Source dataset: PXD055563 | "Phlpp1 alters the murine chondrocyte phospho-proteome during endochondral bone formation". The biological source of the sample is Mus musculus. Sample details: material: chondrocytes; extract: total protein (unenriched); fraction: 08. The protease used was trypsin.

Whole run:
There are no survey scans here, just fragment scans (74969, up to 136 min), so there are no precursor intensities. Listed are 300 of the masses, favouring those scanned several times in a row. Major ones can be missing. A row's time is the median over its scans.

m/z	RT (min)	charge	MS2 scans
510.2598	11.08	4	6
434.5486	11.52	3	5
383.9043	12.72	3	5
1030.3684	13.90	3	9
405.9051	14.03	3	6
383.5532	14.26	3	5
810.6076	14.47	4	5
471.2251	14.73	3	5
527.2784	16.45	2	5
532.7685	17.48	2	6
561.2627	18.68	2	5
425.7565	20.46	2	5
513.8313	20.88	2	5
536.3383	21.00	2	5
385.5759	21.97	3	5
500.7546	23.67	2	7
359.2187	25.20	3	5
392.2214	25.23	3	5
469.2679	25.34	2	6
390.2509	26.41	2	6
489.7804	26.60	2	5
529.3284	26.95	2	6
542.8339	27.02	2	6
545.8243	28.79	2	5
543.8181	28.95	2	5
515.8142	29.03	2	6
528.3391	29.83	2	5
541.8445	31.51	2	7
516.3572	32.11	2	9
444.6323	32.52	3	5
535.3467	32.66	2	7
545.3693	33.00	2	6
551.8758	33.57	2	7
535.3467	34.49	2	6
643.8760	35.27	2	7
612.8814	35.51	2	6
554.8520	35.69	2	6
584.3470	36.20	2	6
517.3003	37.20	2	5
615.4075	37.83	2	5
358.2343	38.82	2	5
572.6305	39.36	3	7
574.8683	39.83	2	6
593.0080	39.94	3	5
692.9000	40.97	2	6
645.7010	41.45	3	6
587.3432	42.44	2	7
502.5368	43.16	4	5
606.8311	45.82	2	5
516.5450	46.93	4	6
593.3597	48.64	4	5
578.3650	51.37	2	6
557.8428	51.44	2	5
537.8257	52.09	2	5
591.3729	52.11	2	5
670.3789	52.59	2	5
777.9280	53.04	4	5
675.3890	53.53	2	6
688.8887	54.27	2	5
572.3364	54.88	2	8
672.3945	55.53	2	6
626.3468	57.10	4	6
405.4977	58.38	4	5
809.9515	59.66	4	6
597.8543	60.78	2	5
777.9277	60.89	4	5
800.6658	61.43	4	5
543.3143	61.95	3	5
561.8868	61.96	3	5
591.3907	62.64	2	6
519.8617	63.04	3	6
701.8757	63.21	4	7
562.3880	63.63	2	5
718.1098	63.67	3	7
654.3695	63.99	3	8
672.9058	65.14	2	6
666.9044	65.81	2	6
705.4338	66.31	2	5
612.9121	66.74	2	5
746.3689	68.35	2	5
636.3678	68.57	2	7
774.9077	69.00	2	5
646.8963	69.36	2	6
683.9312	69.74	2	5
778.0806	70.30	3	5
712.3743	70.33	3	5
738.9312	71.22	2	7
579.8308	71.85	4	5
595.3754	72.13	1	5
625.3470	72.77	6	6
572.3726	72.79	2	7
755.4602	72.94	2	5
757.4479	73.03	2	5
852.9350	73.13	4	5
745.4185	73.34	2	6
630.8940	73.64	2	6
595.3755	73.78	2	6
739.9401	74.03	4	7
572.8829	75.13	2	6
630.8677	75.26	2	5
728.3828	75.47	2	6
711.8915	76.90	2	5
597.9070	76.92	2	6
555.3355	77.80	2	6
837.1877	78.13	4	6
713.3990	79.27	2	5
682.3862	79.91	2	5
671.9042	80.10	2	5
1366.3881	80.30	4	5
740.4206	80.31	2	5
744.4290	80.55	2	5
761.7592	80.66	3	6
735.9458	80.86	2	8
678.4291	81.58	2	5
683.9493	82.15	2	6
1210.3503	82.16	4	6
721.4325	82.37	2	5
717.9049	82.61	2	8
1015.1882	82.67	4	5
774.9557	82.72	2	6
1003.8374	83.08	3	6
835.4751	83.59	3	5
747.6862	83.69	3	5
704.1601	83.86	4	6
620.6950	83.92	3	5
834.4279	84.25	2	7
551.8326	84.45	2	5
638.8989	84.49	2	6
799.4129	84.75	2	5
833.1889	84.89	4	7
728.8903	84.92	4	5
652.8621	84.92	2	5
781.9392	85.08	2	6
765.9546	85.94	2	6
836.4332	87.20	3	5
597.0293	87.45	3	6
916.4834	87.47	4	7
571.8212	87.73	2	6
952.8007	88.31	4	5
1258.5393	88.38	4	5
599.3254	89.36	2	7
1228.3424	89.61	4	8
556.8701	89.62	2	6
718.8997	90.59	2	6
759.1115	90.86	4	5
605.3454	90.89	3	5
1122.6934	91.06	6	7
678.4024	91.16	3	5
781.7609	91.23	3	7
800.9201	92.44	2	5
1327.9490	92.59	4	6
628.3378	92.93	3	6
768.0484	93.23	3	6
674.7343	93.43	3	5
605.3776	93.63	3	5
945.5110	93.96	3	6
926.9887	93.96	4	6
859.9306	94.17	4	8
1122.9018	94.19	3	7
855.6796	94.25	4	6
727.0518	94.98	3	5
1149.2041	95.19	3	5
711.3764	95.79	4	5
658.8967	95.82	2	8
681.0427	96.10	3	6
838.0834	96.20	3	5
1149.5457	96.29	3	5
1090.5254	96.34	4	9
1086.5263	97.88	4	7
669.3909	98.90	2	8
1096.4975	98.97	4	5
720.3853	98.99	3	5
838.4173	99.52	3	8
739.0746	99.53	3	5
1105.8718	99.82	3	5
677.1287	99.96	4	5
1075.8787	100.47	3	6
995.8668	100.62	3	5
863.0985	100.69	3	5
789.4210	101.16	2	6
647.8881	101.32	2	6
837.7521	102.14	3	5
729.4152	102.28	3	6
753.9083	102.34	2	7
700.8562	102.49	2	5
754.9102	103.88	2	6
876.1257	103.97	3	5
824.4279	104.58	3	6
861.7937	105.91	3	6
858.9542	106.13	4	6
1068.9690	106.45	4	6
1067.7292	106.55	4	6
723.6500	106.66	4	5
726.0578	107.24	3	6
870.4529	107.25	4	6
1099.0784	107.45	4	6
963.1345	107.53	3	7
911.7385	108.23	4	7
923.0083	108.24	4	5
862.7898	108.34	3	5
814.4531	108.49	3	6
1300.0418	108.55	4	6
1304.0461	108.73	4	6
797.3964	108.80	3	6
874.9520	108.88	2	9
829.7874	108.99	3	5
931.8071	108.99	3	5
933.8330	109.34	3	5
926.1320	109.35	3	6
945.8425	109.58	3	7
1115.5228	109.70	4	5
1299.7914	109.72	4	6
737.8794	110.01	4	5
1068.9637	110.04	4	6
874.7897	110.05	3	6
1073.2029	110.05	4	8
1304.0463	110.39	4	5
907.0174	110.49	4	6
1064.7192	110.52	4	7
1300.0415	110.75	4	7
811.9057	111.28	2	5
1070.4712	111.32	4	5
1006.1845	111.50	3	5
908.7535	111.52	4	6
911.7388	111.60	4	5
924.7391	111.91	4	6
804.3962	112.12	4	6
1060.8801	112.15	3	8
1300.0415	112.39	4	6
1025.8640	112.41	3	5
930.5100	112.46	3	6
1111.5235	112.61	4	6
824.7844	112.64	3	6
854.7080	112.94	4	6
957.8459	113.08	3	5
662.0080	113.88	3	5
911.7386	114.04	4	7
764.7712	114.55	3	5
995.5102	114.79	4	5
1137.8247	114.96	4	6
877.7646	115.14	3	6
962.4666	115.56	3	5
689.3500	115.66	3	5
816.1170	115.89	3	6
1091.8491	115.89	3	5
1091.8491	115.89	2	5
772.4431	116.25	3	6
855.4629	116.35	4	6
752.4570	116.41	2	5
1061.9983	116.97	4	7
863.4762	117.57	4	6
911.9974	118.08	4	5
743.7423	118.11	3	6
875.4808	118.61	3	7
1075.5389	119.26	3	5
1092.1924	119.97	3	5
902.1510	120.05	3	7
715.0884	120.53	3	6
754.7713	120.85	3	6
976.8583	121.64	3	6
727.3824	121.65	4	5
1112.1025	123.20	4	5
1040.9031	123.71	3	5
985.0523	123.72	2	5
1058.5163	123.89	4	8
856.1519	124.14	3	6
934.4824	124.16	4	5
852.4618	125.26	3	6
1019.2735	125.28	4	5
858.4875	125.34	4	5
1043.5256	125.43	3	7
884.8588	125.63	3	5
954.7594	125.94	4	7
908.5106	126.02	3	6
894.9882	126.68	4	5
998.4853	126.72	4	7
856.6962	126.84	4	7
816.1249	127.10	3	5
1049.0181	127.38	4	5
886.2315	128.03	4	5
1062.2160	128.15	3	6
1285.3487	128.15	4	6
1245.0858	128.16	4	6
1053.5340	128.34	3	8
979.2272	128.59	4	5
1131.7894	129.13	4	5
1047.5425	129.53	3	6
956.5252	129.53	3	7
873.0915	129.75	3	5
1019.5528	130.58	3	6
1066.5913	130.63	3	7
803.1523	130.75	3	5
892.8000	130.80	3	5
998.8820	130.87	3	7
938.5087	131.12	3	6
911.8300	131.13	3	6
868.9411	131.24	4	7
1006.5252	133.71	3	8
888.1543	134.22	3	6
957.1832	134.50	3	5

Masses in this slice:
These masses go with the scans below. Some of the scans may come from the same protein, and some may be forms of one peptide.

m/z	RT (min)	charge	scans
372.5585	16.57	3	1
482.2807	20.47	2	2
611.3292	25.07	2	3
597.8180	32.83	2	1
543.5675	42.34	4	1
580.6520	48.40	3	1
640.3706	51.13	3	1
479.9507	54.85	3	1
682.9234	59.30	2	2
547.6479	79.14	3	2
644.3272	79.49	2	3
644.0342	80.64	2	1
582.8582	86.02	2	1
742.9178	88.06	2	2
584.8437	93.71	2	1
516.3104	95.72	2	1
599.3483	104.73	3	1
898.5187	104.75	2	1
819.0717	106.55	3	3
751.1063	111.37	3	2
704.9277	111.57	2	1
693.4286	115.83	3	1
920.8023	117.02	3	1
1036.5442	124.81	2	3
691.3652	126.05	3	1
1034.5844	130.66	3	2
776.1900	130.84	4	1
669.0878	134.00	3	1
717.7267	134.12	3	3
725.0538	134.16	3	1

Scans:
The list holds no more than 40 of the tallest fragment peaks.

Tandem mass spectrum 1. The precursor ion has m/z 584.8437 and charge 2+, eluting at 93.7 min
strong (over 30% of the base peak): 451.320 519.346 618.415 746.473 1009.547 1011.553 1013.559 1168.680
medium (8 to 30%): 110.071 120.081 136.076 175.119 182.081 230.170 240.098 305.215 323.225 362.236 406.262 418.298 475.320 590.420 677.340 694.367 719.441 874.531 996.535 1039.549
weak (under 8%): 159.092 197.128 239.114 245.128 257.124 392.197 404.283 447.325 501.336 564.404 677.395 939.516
First choice: [+304.2071]-GLPFFQR
Posterior probability: 0.90
Protein: Kinesin-like protein KIF11 (Kif11, Q6P9P6)
Peak labels: {"1168.680": "precursor", "120.081": "imm(F)", "475.320": "b(2)", "175.119": "y(1)", "719.441": "b(4)", "305.215": "intact tag", "677.340": "y(5)-NH3", "694.367": "y(5)", "362.236": "b(1)", "447.325": "a(2)"}

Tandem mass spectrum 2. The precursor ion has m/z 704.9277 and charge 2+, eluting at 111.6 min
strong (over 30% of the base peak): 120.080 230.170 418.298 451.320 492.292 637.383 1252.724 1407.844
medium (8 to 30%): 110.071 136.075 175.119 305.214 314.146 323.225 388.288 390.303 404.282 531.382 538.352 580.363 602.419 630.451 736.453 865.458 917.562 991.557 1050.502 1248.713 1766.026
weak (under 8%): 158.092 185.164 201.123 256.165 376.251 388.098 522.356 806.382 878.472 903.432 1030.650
First choice: [+304.2071]-ILVATN[+0.9840]LFGR
Posterior probability: 0.98
Protein: ATP-dependent RNA helicase DDX39A (Ddx39a, Q8VDW0) (or a close relative)
Peak labels: {"418.298": "b(1)", "120.080": "imm(F)", "492.292": "y(4)", "305.214": "intact tag", "531.382": "b(2)", "175.119": "y(1)", "390.303": "a(1)", "991.557": "y(9)", "917.562": "b(6)", "630.451": "b(3)", "158.092": "y(1)-NH3", "878.472": "y(8)", "1030.650": "b(7)"}

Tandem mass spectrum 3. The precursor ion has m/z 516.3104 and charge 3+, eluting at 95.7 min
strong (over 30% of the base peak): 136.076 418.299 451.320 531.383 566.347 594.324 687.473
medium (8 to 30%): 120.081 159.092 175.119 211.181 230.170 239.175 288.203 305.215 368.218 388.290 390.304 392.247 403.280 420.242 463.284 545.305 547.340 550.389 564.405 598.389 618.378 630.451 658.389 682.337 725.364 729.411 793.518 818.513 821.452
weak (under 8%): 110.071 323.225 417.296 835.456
First choice: [+304.2071]-ILVGMYDK[+304.2071]
Posterior probability: 0.99
Protein: Breast cancer anti-estrogen resistance protein 1 (Bcar1, Q61140)
Peak labels: {"451.320": "y(1)", "687.473": "b(4)", "136.076": "imm(Y)", "418.299": "b(1)", "531.383": "b(2)", "566.347": "y(2)", "305.215": "intact tag", "729.411": "y(3)", "630.451": "b(3)", "390.304": "a(1)", "818.513": "b(5)"}

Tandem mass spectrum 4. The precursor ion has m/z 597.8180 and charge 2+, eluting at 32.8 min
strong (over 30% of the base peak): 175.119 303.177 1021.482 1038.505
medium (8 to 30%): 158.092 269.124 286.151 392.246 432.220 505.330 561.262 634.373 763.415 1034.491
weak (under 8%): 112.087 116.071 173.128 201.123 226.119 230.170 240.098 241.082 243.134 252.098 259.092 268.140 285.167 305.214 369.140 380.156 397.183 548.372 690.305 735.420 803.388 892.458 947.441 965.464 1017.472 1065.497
First choice: [+304.2071]-SLEEEQR
Posterior probability: 0.99
Protein: Rho guanine nucleotide exchange factor 7 (Arhgef7, Q9ES28)
Peak labels: {"303.177": "y(2)", "175.119": "y(1)", "634.373": "b(3)", "286.151": "y(2)-NH3", "561.262": "y(4)", "432.220": "y(3)", "763.415": "b(4)", "392.246": "b(1)", "158.092": "y(1)-NH3", "505.330": "b(2)", "241.082": "int. EE-H2O", "259.092": "int. EE", "305.214": "intact tag", "243.134": "int. LE", "892.458": "b(5)", "112.087": "imm(R-NH3)", "285.167": "y(2)-H2O", "735.420": "a(4)", "690.305": "y(5)", "803.388": "y(6)"}

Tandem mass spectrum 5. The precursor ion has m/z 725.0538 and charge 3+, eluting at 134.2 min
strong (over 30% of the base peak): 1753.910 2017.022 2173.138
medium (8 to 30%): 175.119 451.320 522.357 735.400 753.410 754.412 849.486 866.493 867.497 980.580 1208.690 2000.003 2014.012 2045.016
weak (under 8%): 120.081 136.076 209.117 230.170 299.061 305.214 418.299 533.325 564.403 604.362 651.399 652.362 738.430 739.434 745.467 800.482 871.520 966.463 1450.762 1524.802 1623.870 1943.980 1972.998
First choice: [+304.2071]-DMANPTALLLSAVMMLR, carrying a sodium ion in place of a proton (+21.982 Da) at an undetermined site
Posterior probability: 0.30
Runners-up: [+304.2071]-LDDM[+15.9949]NQRWNDLK[+304.2071] via the M+1 peak (0.15)
Another sequence also explains some of the peaks.
Protein: Isocitrate dehydrogenase [NAD] subunit alpha, mitochondrial (Idh3a, Q9D6R2), if the peptide is right
Peak labels (best match): {"2173.138": "precursor", "175.119": "y(1)", "305.214": "intact tag", "1623.870": "b(13)", "1524.802": "b(12)"}

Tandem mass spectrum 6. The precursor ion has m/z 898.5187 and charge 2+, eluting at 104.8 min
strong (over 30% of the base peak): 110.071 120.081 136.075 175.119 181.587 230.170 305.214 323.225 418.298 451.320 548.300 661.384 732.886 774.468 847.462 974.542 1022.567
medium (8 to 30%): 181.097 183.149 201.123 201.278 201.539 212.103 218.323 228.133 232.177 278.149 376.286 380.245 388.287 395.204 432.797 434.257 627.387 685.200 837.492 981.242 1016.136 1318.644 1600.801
First choice: [+304.2071]-ENLIAELEEK[+304.2071]
Posterior probability: 0.99
Protein: Sin3 histone deacetylase corepressor complex component SDS3 (Suds3, Q8BR65)
Peak labels: {"451.320": "y(1)", "661.384": "b(3)", "548.300": "b(2)", "305.214": "intact tag", "774.468": "b(4)", "974.542": "b(6)", "1022.567": "y(6)", "434.257": "b(1)"}

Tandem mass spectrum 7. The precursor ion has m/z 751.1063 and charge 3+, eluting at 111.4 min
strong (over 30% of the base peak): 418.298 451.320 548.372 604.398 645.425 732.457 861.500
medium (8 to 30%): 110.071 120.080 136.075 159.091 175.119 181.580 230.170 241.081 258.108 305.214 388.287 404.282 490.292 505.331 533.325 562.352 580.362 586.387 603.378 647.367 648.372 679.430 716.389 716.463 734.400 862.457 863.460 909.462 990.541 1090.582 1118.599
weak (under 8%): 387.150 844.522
First choice: [+304.2071]-VTVQEEQIVELVEK[+304.2071]
Posterior probability: 0.99
Protein: Kinesin-like protein KIF11 (Kif11, Q6P9P6)
Peak labels: {"451.320": "y(1)", "732.457": "b(4)", "861.500": "b(5)", "604.398": "b(3)", "580.362": "y(2)", "305.214": "intact tag", "1118.599": "b(7)", "679.430": "y(3)", "990.541": "b(6)", "505.331": "b(2)", "404.282": "b(1)", "586.387": "b(3)-H2O", "562.352": "y(2)-H2O", "387.150": "int. QEE"}

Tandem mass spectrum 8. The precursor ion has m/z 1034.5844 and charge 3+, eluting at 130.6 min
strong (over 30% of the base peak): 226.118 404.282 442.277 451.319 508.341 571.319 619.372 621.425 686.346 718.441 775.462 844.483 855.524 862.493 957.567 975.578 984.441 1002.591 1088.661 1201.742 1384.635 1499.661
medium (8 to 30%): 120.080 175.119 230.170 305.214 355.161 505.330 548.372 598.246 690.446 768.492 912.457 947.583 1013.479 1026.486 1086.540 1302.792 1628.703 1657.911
First choice: [+304.2071]-VTNVGSLLLTPQENESLFSFLGK[+304.2071]
Posterior probability: 0.99
Protein: Actin nucleation-promoting factor WASL (Wasl, Q91YD9)
Peak labels: {"862.493": "b(6)", "844.483": "b(6)-H2O", "508.341": "y(2)", "1088.661": "b(8)", "619.372": "b(3)", "975.578": "b(7)", "718.441": "b(4)", "957.567": "b(7)-H2O", "404.282": "b(1)", "621.425": "y(3)", "451.319": "y(1)", "855.524": "y(5)", "775.462": "b(5)", "1201.742": "b(9)", "1002.591": "y(6)", "226.118": "int. PQ", "355.161": "int. PQE", "1302.792": "b(10)", "768.492": "y(4)", "598.246": "int. PQENE", "505.330": "b(2)", "305.214": "intact tag", "120.080": "imm(F)", "947.583": "a(7)", "690.446": "a(4)"}

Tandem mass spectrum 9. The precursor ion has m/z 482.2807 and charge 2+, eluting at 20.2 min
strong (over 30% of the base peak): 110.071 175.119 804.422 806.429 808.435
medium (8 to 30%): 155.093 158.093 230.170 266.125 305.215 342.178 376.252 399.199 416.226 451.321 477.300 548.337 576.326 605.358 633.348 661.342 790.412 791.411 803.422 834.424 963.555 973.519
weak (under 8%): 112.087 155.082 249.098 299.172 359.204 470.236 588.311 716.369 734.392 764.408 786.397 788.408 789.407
First choice: [+304.2071]-ATAGPSR
Posterior probability: 0.98
Protein: Zinc transporter 7 (Slc30a7, Q9JKN1)
Peak labels: {"175.119": "y(1)", "963.555": "precursor", "605.358": "b(4)", "399.199": "y(4)-NH3", "342.178": "y(3)-NH3", "305.215": "intact tag", "158.093": "y(1)-NH3", "477.300": "b(2)", "548.337": "b(3)", "376.252": "b(1)", "416.226": "y(4)", "470.236": "y(5)-NH3", "112.087": "imm(R-NH3)", "588.311": "y(6)", "359.204": "y(3)"}

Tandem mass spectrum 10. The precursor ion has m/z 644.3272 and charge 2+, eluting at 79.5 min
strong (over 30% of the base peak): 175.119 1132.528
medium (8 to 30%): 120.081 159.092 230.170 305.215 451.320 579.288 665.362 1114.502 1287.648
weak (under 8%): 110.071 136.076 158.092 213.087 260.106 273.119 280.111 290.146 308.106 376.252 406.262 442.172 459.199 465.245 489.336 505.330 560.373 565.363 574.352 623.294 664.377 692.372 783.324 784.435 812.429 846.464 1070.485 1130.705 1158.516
First choice: [+304.2071]-TVC[+57.0215]FWDR
Posterior probability: 0.99
Protein: Myeloid-associated differentiation marker (Myadm, O35682)
Peak labels: {"175.119": "y(1)", "120.081": "imm(F)", "159.092": "imm(W)", "305.215": "intact tag", "665.362": "b(3)", "1287.648": "precursor", "505.330": "b(2)", "406.262": "b(1)", "812.429": "b(4)", "158.092": "y(1)-NH3", "623.294": "y(4)", "459.199": "y(3)-NH3", "784.435": "a(4)", "273.119": "y(2)-NH3", "290.146": "y(2)", "783.324": "y(5)"}

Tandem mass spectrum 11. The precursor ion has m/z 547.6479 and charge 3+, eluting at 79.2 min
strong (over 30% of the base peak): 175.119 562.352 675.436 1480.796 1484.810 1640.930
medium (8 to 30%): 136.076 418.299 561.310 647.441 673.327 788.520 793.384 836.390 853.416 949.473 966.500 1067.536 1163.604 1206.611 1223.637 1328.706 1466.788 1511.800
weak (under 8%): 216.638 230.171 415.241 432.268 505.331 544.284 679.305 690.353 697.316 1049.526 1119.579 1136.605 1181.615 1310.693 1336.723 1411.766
First choice: [+304.2071]-ISGLIYEETRGV
Posterior probability: 0.90
Protein: Histone H4 (H4c1, P62806)
Peak labels: {"675.436": "b(4)", "562.352": "b(3)", "836.390": "y(7)-NH3", "1206.611": "y(11)-NH3", "1223.637": "y(11)", "853.416": "y(7)", "647.441": "a(4)", "136.076": "imm(Y)", "788.520": "b(5)", "673.327": "y(6)-NH3", "418.299": "b(1)", "949.473": "y(8)-NH3", "966.500": "y(8)", "1119.579": "y(10)-NH3", "1136.605": "y(10)", "1310.693": "b(9)", "690.353": "y(6)", "505.331": "b(2)"}

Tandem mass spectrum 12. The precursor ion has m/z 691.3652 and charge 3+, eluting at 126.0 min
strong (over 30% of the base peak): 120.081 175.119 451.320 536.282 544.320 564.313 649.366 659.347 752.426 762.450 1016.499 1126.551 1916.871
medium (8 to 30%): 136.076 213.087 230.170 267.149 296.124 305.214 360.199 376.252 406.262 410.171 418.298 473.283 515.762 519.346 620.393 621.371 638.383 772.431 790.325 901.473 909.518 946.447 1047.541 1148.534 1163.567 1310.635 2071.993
First choice: [+304.2071]-AC[+57.0215]LIFFDEIDAIGGAR
Posterior probability: 0.99
Protein: 26S proteasome regulatory subunit 7 (Psmc2, P46471)
Peak labels: {"649.366": "b(3)", "120.081": "imm(F)", "762.450": "b(4)", "536.282": "b(2)", "544.320": "y(6)", "659.347": "y(7)", "175.119": "y(1)", "1016.499": "y(10)", "376.252": "b(1)", "1163.567": "y(11)", "909.518": "b(5)", "901.473": "y(9)", "1310.635": "y(12)", "772.431": "y(8)", "305.214": "intact tag", "360.199": "y(4)", "621.371": "a(3)", "410.171": "int. FFD", "473.283": "y(5)"}

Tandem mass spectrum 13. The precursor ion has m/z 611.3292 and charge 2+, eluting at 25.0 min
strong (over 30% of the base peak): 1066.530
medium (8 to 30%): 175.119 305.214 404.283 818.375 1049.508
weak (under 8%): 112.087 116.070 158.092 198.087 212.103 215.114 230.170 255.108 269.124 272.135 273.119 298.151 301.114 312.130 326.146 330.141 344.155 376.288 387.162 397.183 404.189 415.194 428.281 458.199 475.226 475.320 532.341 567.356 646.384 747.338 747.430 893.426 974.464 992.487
First choice: [+304.2071]-VAGGGTAGGDR
Posterior probability: 0.99
Protein: Eukaryotic translation initiation factor 3 subunit J-A (Eif3j1, Q3UGC7) (or a close relative)
Peak labels: {"175.119": "y(1)", "404.283": "b(1)", "818.375": "y(10)", "305.214": "intact tag", "158.092": "y(1)-NH3", "387.162": "y(4)-NH3", "376.288": "a(1)", "404.189": "y(4)", "646.384": "b(5)", "273.119": "y(2)-NH3", "747.338": "y(9)", "458.199": "y(5)-NH3", "475.226": "y(5)", "112.087": "imm(R-NH3)", "475.320": "b(2)", "301.114": "int. AGGD", "330.141": "y(3)-NH3", "272.135": "y(2)-H2O", "532.341": "b(3)", "747.430": "b(6)"}

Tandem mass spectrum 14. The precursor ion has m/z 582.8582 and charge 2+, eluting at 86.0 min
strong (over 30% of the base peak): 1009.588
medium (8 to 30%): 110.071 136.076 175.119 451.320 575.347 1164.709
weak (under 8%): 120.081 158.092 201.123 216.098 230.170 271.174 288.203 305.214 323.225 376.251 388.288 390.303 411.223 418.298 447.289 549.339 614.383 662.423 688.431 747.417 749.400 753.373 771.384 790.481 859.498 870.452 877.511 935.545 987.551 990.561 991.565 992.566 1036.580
First choice: [+304.2071]-LMLQSLR
Posterior probability: 0.99
Protein: Testis-expressed protein 10 (Tex10, Q3URQ0)
Peak labels: {"1164.709": "precursor", "175.119": "y(1)", "305.214": "intact tag", "418.298": "b(1)", "549.339": "b(2)", "662.423": "b(3)", "747.417": "y(6)", "158.092": "y(1)-NH3", "877.511": "b(5)", "790.481": "b(4)", "271.174": "y(2)-NH3", "288.203": "y(2)", "859.498": "b(5)-H2O", "390.303": "a(1)"}

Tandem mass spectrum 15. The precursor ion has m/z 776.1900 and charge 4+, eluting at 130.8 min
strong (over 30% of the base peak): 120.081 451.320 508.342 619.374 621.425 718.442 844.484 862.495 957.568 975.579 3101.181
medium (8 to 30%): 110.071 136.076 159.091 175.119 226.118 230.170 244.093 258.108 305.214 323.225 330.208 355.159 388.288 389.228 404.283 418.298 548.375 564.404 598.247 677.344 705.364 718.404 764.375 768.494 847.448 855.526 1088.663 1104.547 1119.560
Same neutral mass as scan 8, at another charge and at about the same time. The peaks in common include scan 8's b(6), b(7), b(8), y(1), y(2), y(3), y(4) and y(5).
First choice: [+304.2071]-VTNVGSLLLTPQENESLFSFLGK[+304.2071]
Posterior probability: 0.99
Protein: Actin nucleation-promoting factor WASL (Wasl, Q91YD9)
Peak labels: {"508.342": "y(2)", "451.320": "y(1)", "844.484": "b(6)-H2O", "862.495": "b(6)", "120.081": "imm(F)", "619.374": "b(3)", "957.568": "b(7)-H2O", "621.425": "y(3)", "975.579": "b(7)", "718.442": "b(4)", "305.214": "intact tag", "1088.663": "b(8)", "404.283": "b(1)", "226.118": "int. PQ", "355.159": "int. PQE", "855.526": "y(5)", "768.494": "y(4)", "598.247": "int. PQENE", "258.108": "int. QE", "244.093": "int. EN"}

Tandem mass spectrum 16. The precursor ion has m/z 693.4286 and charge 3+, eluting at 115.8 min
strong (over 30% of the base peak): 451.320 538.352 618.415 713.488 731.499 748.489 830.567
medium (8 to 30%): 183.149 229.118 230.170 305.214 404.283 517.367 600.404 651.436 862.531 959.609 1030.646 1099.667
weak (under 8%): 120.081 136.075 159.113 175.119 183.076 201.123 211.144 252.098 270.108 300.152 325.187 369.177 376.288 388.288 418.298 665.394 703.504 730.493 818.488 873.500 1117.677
First choice: [+304.2071]-VLTIVEASVNPISK[+304.2071]
Posterior probability: 0.99
Protein: Erbin (Erbin, Q80TH2)
Peak labels: {"731.499": "b(4)", "830.567": "b(5)", "538.352": "y(2)", "748.489": "y(4)", "618.415": "b(3)", "451.320": "y(1)", "713.488": "b(4)-H2O", "959.609": "b(6)", "600.404": "b(3)-H2O", "1099.667": "b(8)-H2O", "404.283": "b(1)", "862.531": "y(5)", "651.436": "y(3)", "517.367": "b(2)", "305.214": "intact tag", "183.149": "int. PI-CO", "229.118": "int. VE", "1030.646": "b(7)", "665.394": "y(10)-H2O 2+", "376.288": "a(1)", "703.504": "a(4)", "1117.677": "b(8)", "211.144": "int. PI", "201.123": "int. IS", "325.187": "int. NPI"}

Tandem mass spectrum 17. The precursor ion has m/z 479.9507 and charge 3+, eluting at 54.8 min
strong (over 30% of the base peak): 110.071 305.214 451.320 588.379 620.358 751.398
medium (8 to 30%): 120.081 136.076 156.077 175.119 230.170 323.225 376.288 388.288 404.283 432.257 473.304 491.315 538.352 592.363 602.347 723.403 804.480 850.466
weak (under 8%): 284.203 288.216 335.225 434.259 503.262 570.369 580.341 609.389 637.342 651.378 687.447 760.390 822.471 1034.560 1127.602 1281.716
First choice: [+304.2071]-AM[+15.9949]LDVHK[+304.2071]
Posterior probability: 0.45
Protein: Kinesin-like protein KIF11 (Kif11, Q6P9P6), if the peptide is right
Peak labels: {"451.320": "y(1)", "588.379": "y(2)", "110.071": "imm(H)", "751.398": "b(4)", "305.214": "intact tag", "850.466": "b(5)", "723.403": "a(4)", "570.369": "y(2)-H2O", "687.447": "y(3)", "822.471": "a(5)"}

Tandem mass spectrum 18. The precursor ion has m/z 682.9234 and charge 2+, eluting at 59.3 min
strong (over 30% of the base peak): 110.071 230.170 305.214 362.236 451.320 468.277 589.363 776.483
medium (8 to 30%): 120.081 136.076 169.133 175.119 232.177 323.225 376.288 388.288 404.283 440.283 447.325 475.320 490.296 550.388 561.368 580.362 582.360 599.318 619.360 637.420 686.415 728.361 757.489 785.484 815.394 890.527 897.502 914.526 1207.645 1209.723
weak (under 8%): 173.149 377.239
First choice: [+304.2071]-GLNPVEK[+304.2071]
Posterior probability: 0.99
Protein: Kinesin-like protein KIF11 (Kif11, Q6P9P6)
Peak labels: {"451.320": "y(1)", "589.363": "b(3)", "305.214": "intact tag", "776.483": "y(4)", "362.236": "b(1)", "475.320": "b(2)", "580.362": "y(2)", "561.368": "a(3)", "447.325": "a(2)", "914.526": "b(6)", "785.484": "b(5)", "686.415": "b(4)", "890.527": "y(5)", "897.502": "b(6)-NH3", "757.489": "a(5)"}

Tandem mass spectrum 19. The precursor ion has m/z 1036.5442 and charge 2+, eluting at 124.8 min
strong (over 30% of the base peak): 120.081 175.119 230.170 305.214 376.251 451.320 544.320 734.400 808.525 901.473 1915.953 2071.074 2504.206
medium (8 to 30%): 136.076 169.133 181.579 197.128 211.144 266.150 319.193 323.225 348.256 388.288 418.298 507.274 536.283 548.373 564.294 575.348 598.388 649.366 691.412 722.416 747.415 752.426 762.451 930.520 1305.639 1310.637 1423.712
The same neutral mass as scan 12, in a different charge state. Recurring here: that scan's b(1), b(2), b(3), b(4), y(1), y(6), y(9) and y(12).
First choice: [+304.2071]-AC[+57.0215]LIFFDEIDAIGGAR
Posterior probability: 0.90
Protein: 26S proteasome regulatory subunit 7 (Psmc2, P46471)
Peak labels: {"544.320": "y(6)", "901.473": "y(9)", "305.214": "intact tag", "120.081": "imm(F)", "175.119": "y(1)", "376.251": "b(1)", "649.366": "b(3)", "762.451": "b(4)", "536.283": "b(2)", "1310.637": "y(12)", "348.256": "a(1)", "1423.712": "y(13)"}

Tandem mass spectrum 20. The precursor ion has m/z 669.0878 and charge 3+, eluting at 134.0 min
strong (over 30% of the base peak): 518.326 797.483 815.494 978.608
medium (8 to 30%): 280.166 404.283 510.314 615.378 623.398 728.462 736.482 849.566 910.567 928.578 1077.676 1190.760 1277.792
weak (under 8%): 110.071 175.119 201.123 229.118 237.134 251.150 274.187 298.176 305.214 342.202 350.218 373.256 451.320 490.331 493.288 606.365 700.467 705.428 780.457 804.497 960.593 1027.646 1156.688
First choice: [+304.2071]-VNPLSLVEIILHVVR
Posterior probability: 0.99
Protein: 26S proteasome non-ATPase regulatory subunit 13 (Psmd13, Q9WVJ2)
Peak labels: {"518.326": "b(2)", "797.483": "b(5)-H2O", "978.608": "y(8)", "815.494": "b(5)", "1277.792": "y(11)", "736.482": "y(6)", "1077.676": "y(9)", "849.566": "y(7)", "623.398": "y(5)", "510.314": "y(4)", "910.567": "b(6)-H2O", "728.462": "b(4)", "404.283": "b(1)", "615.378": "b(3)", "280.166": "int. PLS-H2O", "928.578": "b(6)", "1190.760": "y(10)", "700.467": "a(4)", "960.593": "y(8)-H2O", "175.119": "y(1)", "1027.646": "b(7)", "373.256": "y(3)", "493.288": "y(4)-NH3", "1156.688": "b(8)", "229.118": "int. VE", "350.218": "int. LHV", "110.071": "imm(H)", "201.123": "int. LS", "606.365": "y(5)-NH3", "237.134": "int. HV", "251.150": "int. LH", "342.202": "int. LVE", "274.187": "y(2)", "305.214": "intact tag", "490.331": "a(2)", "298.176": "int. PLS"}

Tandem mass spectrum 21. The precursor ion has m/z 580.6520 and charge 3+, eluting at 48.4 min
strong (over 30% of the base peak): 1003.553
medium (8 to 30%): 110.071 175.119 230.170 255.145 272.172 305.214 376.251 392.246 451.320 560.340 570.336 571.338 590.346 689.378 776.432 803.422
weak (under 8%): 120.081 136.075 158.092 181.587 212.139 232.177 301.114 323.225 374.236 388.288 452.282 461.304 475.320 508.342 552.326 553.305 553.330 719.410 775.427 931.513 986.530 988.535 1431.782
First choice: [+304.2071]-SPAENIDNSGK[+304.2071]
Posterior probability: 0.99
Protein: Ankycorbin (Rai14, Q9EP71)
Peak labels: {"451.320": "y(1)", "560.340": "b(3)", "305.214": "intact tag", "392.246": "b(1)", "689.378": "b(4)", "803.422": "b(5)", "775.427": "a(5)", "508.342": "y(2)", "461.304": "a(2)"}

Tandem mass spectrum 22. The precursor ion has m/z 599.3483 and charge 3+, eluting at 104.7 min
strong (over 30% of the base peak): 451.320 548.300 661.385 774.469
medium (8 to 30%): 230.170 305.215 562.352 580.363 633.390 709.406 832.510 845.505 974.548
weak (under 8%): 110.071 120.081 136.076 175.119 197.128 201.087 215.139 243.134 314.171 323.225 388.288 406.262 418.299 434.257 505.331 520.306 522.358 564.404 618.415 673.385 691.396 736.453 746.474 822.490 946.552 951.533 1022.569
The same neutral mass as scan 6, in a different charge state and at about the same time. Shared peaks include that scan's b(1), b(2), b(3), b(4), b(6), y(1) and y(6).
First choice: [+304.2071]-ENLIAELEEK[+304.2071]
Posterior probability: 0.99
Protein: Sin3 histone deacetylase corepressor complex component SDS3 (Suds3, Q8BR65)
Peak labels: {"661.385": "b(3)", "548.300": "b(2)", "451.320": "y(1)", "774.469": "b(4)", "580.363": "y(2)", "845.505": "b(5)", "709.406": "y(3)", "974.548": "b(6)", "633.390": "a(3)", "305.215": "intact tag", "562.352": "y(2)-H2O", "434.257": "b(1)", "201.087": "int. AE", "691.396": "y(3)-H2O", "822.490": "y(4)", "215.139": "int. EL-CO", "243.134": "int. EL", "1022.569": "y(6)", "746.474": "a(4)", "673.385": "y(9)-NH3 2+", "406.262": "a(1)", "951.533": "y(5)", "946.552": "a(6)", "314.171": "int. IAE", "520.306": "a(2)"}

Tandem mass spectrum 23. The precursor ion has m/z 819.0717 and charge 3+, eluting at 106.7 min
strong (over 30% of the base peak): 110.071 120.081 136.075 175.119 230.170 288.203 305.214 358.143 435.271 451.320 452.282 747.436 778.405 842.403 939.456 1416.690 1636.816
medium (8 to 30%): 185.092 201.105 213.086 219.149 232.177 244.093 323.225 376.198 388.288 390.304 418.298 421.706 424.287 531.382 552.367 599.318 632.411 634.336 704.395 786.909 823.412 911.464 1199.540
First choice: [+304.2071]-FM[+15.9949]QDPMEVFVDDETK[+304.2071]
Posterior probability: 0.99
Protein: ATP-dependent RNA helicase DDX39A (Ddx39a, Q8VDW0)
Peak labels: {"842.403": "b(4)", "451.320": "y(1)", "120.081": "imm(F)", "305.214": "intact tag", "939.456": "b(5)", "778.405": "b(4)-CH4SO", "358.143": "int. PME", "452.282": "b(1)", "911.464": "y(5)", "552.367": "y(2)", "424.287": "a(1)", "599.318": "b(2)", "1199.540": "b(7)"}

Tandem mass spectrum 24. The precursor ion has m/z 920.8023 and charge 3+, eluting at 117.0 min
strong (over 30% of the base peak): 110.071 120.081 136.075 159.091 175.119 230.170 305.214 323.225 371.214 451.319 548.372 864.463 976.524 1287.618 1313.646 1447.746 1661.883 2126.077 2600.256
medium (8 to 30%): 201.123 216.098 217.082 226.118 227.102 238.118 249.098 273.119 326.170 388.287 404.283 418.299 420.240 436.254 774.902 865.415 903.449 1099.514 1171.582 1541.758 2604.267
First choice: [+304.2071]-DTDRQWLIDTLYAFNSGAVDR
Posterior probability: 0.90
Protein: 26S proteasome non-ATPase regulatory subunit 13 (Psmd13, Q9WVJ2)
Peak labels: {"305.214": "intact tag", "175.119": "y(1)", "1447.746": "b(9)", "1313.646": "y(12)", "120.081": "imm(F)", "136.075": "imm(Y)", "159.091": "imm(W)", "1661.883": "b(11)", "420.240": "b(1)", "1099.514": "y(10)", "903.449": "b(5)-NH3", "774.902": "b(10) 2+", "216.098": "int. SGA", "217.082": "int. TD", "273.119": "y(2)-NH3", "1541.758": "y(14)", "865.415": "y(8)"}

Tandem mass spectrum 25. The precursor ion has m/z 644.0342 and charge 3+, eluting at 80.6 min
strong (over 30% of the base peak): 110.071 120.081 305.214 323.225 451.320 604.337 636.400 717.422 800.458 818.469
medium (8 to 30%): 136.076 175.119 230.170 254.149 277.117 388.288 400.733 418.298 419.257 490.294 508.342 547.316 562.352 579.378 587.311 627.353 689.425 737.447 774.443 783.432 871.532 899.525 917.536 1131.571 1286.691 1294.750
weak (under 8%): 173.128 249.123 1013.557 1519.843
First choice: [+304.2071]-NQGLTVFETGQK[+304.2071]
Posterior probability: 0.99
Protein: Pre-mRNA-processing factor 17 (Cdc40, Q9DC48)
Peak labels: {"451.320": "y(1)", "604.337": "b(3)", "818.469": "b(5)", "800.458": "b(5)-H2O", "120.081": "imm(F)", "717.422": "b(4)", "305.214": "intact tag", "636.400": "y(3)", "547.316": "b(2)", "737.447": "y(4)", "917.536": "b(6)", "419.257": "b(1)", "562.352": "y(2)-NH3", "579.378": "y(2)", "899.525": "b(6)-H2O", "277.117": "int. FE", "587.311": "b(3)-NH3", "689.425": "a(4)", "1013.557": "y(6)", "249.123": "int. FE-CO"}

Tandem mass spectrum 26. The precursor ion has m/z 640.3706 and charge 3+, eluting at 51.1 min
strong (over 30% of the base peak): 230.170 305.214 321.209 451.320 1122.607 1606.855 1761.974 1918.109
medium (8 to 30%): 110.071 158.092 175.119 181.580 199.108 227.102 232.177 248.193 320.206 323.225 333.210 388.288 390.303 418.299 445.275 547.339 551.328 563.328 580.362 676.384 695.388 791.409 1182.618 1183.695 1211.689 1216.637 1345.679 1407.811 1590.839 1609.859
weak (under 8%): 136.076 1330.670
First choice: [+304.2071]-LEEDK[+304.2071]DEK[+304.2071] via the M+1 peak
Posterior probability: 0.99
Protein: Ankycorbin (Rai14, Q9EP71)
Peak labels: {"305.214": "intact tag", "451.320": "y(1)", "791.409": "b(4)", "418.299": "b(1)", "580.362": "y(2)", "390.303": "a(1)", "547.339": "b(2)", "676.384": "b(3)", "695.388": "y(3)"}

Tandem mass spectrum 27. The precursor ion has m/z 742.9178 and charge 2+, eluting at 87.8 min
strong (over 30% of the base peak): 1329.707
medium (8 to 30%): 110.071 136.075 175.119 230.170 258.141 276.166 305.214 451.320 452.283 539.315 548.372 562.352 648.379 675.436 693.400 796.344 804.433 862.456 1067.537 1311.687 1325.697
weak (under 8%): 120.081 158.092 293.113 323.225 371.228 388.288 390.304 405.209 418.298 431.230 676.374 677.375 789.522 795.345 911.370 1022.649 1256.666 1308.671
Against scan 11, this peptide measures about 156.10 Da lighter. The peaks in common include that scan's b(1), b(3) and b(4). Shifted by that mass: scan 11's y(11) to 1067.537 (y(9) here).
First choice: [+304.2071]-ISGLIYEETR
Posterior probability: 0.99
Protein: Histone H4 (H4c1, P62806)
Peak labels: {"276.166": "y(2)", "175.119": "y(1)", "305.214": "intact tag", "675.436": "b(4)", "1067.537": "y(9)", "136.075": "imm(Y)", "562.352": "b(3)", "158.092": "y(1)-NH3", "390.304": "a(1)", "418.298": "b(1)", "405.209": "y(3)", "371.228": "int. SGLI"}

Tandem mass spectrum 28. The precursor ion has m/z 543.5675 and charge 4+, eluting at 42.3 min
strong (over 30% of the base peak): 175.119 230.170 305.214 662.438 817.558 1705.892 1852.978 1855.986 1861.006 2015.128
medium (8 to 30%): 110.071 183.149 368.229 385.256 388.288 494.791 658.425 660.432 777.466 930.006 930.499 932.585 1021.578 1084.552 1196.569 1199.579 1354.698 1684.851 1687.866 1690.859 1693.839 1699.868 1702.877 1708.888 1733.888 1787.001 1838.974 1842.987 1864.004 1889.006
First choice: [+304.2071]-EEEK[+304.2071]DDK[+304.2071]PIR
Posterior probability: 0.90
Protein: 26S proteasome regulatory subunit 7 (Psmc2, P46471)
Peak labels: {"817.558": "y(4)", "175.119": "y(1)", "305.214": "intact tag", "932.585": "y(5)", "1354.698": "b(6)", "385.256": "y(3)", "368.229": "y(3)-NH3", "1787.001": "b(7)"}

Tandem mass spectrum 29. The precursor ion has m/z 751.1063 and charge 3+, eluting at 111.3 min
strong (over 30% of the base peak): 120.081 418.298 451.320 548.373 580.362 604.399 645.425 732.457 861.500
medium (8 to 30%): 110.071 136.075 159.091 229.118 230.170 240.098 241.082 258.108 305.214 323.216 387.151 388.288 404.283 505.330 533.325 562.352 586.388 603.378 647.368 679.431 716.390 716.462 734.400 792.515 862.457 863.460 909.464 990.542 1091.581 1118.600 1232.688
Same precursor as scan 7 and at about the same time. Shared peaks include scan 7's b(3), b(4), b(5), b(6), b(7), y(1), y(2) and y(3).
First choice: [+304.2071]-VTVQEEQIVELVEK[+304.2071]
Posterior probability: 0.99
Protein: Kinesin-like protein KIF11 (Kif11, Q6P9P6)
Peak labels: {"451.320": "y(1)", "732.457": "b(4)", "861.500": "b(5)", "604.399": "b(3)", "580.362": "y(2)", "1118.600": "b(7)", "990.542": "b(6)", "679.431": "y(3)", "305.214": "intact tag", "505.330": "b(2)", "404.283": "b(1)", "586.388": "b(3)-H2O", "258.108": "int. QE", "562.352": "y(2)-H2O", "792.515": "y(4)", "387.151": "int. QEE", "240.098": "int. QE-H2O", "229.118": "int. VE"}

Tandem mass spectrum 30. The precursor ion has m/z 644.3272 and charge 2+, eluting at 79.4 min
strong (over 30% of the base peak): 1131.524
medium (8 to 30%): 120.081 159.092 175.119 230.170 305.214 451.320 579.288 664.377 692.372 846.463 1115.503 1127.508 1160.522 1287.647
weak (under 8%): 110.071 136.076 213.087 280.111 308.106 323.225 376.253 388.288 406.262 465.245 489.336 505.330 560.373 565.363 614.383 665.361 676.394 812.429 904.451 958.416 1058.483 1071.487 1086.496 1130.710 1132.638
Same precursor as scan 10 and at about the same time. The peaks in common include scan 10's b(1), b(2), b(3), b(4) and y(1).
First choice: [+304.2071]-TVC[+57.0215]FWDR
Posterior probability: 0.95
Protein: Myeloid-associated differentiation marker (Myadm, O35682)
Peak labels: {"175.119": "y(1)", "1287.647": "precursor", "120.081": "imm(F)", "305.214": "intact tag", "159.092": "imm(W)", "665.361": "b(3)", "505.330": "b(2)", "406.262": "b(1)", "812.429": "b(4)"}

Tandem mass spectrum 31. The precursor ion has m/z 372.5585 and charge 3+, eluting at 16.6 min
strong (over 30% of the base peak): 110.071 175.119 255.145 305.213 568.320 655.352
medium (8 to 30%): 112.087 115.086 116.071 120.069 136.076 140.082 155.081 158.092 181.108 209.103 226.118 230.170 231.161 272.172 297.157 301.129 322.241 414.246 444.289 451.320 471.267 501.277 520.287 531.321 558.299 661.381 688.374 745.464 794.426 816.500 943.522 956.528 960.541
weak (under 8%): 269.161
First choice: [+304.2071]-RSPGAAPR
Posterior probability: 0.99
Protein: Intron Large complex component GCFC2 (Gcfc2, Q8BKT3)
Peak labels: {"655.352": "y(7)", "175.119": "y(1)", "255.145": "y(2)-NH3", "568.320": "y(6)", "305.213": "intact tag", "471.267": "y(5)", "158.092": "y(1)-NH3", "112.087": "imm(R-NH3)", "226.118": "int. PGA", "531.321": "b(2)-NH3", "272.172": "y(2)", "414.246": "y(4)", "297.157": "int. PGAA", "231.161": "b(1) 2+"}

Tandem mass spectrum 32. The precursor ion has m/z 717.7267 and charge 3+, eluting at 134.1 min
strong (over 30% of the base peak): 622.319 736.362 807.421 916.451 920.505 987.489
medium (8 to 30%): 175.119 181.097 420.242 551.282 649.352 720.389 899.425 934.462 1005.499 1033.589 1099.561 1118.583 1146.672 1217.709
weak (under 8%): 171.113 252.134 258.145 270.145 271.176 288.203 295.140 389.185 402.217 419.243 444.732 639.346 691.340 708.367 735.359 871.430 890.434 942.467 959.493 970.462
First choice: [+304.2071]-DMANPTALLLSAVMMLR
Posterior probability: 0.99
Protein: Isocitrate dehydrogenase [NAD] subunit alpha, mitochondrial (Idh3a, Q9D6R2)
Peak labels: {"736.362": "b(4)", "920.505": "y(8)", "807.421": "y(7)", "916.451": "b(6)-H2O", "987.489": "b(7)-H2O", "622.319": "b(3)", "1033.589": "y(9)", "720.389": "y(6)", "1005.499": "b(7)", "551.282": "b(2)", "1146.672": "y(10)", "649.352": "y(5)", "1217.709": "y(11)", "175.119": "y(1)", "934.462": "b(6)", "420.242": "b(1)", "1118.583": "b(8)", "252.134": "int. PTA-H2O", "708.367": "a(4)", "171.113": "int. AV", "419.243": "y(3)", "271.176": "y(2)-NH3", "402.217": "y(3)-NH3", "288.203": "y(2)", "389.185": "int. SAVM", "258.145": "int. SAV", "270.145": "int. PTA"}

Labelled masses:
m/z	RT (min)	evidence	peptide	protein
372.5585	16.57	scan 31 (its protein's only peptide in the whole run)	[+304.2071]-RSPGAAPR	Gcfc2 (rests on one peptide)
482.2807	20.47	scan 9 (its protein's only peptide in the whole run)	[+304.2071]-ATAGPSR	Slc30a7 (rests on one peptide)
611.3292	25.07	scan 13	[+304.2071]-VAGGGTAGGDR	Eif3j1 (or a close relative)
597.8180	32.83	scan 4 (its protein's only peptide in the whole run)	[+304.2071]-SLEEEQR	Arhgef7 (rests on one peptide)
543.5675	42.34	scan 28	[+304.2071]-EEEK[+304.2071]DDK[+304.2071]PIR	Psmc2
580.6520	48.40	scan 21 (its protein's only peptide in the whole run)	[+304.2071]-SPAENIDNSGK[+304.2071]	Rai14 (rests on one peptide)
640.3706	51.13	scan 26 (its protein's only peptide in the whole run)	[+304.2071]-LEEDK[+304.2071]DEK[+304.2071] via the M+1 peak	Rai14 (rests on one peptide)
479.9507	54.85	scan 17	[+304.2071]-AM[+15.9949]LDVHK[+304.2071] (only a guess)	Kif11, if the peptide is right
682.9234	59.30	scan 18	[+304.2071]-GLNPVEK[+304.2071]	Kif11
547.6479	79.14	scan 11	[+304.2071]-ISGLIYEETRGV	H4c1
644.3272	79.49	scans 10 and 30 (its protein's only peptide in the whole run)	[+304.2071]-TVC[+57.0215]FWDR	Myadm (rests on one peptide)
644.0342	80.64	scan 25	[+304.2071]-NQGLTVFETGQK[+304.2071]	Cdc40
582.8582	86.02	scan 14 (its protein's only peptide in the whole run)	[+304.2071]-LMLQSLR	Tex10 (rests on one peptide)
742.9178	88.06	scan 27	[+304.2071]-ISGLIYEETR	H4c1
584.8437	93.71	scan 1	[+304.2071]-GLPFFQR	Kif11
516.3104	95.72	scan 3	[+304.2071]-ILVGMYDK[+304.2071]	Bcar1
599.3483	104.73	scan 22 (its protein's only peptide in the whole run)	[+304.2071]-ENLIAELEEK[+304.2071]	Suds3 (rests on one peptide)
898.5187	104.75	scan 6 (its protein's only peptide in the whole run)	[+304.2071]-ENLIAELEEK[+304.2071]	Suds3 (rests on one peptide)
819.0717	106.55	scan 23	[+304.2071]-FM[+15.9949]QDPMEVFVDDETK[+304.2071]	Ddx39a
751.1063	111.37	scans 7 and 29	[+304.2071]-VTVQEEQIVELVEK[+304.2071]	Kif11
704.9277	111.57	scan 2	[+304.2071]-ILVATN[+0.9840]LFGR	Ddx39a (or a close relative)
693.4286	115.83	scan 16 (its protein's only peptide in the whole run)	[+304.2071]-VLTIVEASVNPISK[+304.2071]	Erbin (rests on one peptide)
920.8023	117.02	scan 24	[+304.2071]-DTDRQWLIDTLYAFNSGAVDR	Psmd13
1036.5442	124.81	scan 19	[+304.2071]-AC[+57.0215]LIFFDEIDAIGGAR	Psmc2
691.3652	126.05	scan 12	[+304.2071]-AC[+57.0215]LIFFDEIDAIGGAR	Psmc2
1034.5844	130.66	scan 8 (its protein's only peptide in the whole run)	[+304.2071]-VTNVGSLLLTPQENESLFSFLGK[+304.2071]	Wasl (rests on one peptide)
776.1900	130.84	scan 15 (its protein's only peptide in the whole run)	[+304.2071]-VTNVGSLLLTPQENESLFSFLGK[+304.2071]	Wasl (rests on one peptide)
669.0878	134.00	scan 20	[+304.2071]-VNPLSLVEIILHVVR	Psmd13
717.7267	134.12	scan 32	[+304.2071]-DMANPTALLLSAVMMLR	Idh3a
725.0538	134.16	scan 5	[+304.2071]-DMANPTALLLSAVMMLR + a sodium ion in place of a proton (+21.982 Da) (site open) (only a guess)	Idh3a, if the peptide is right

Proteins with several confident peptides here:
- Scans 1, 7, 18 and 29: 3 peptides of Kinesin-like protein KIF11 (Kif11, Q6P9P6). These scans cover residues 411-424, 1004-1010 and 1022-1028 of its 1052 residues. Scan 17 may belong here too.
- Scans 2 and 23: 2 peptides of ATP-dependent RNA helicase DDX39A (Ddx39a, Q8VDW0). These scans cover residues 241-255 and 339-348 of its 427 residues. 1 of the peptides could also come from a close relative.
- Scans 11 and 27: 2 peptides of Histone H4 (H4c1, P62806). These scans cover residues 47-58 of its 103 residues.
- Scans 12, 19 and 28: 2 peptides of 26S proteasome regulatory subunit 7 (Psmc2, P46471). These scans cover residues 14-23 and 269-284 of its 433 residues.
- Scans 20 and 24: 2 peptides of 26S proteasome non-ATPase regulatory subunit 13 (Psmd13, Q9WVJ2). These scans cover residues 71-85 and 227-247 of its 376 residues.
- Scans 21 and 26: 2 peptides of Ankycorbin (Rai14, Q9EP71). These scans cover residues 110-120 and 875-882 of its 979 residues.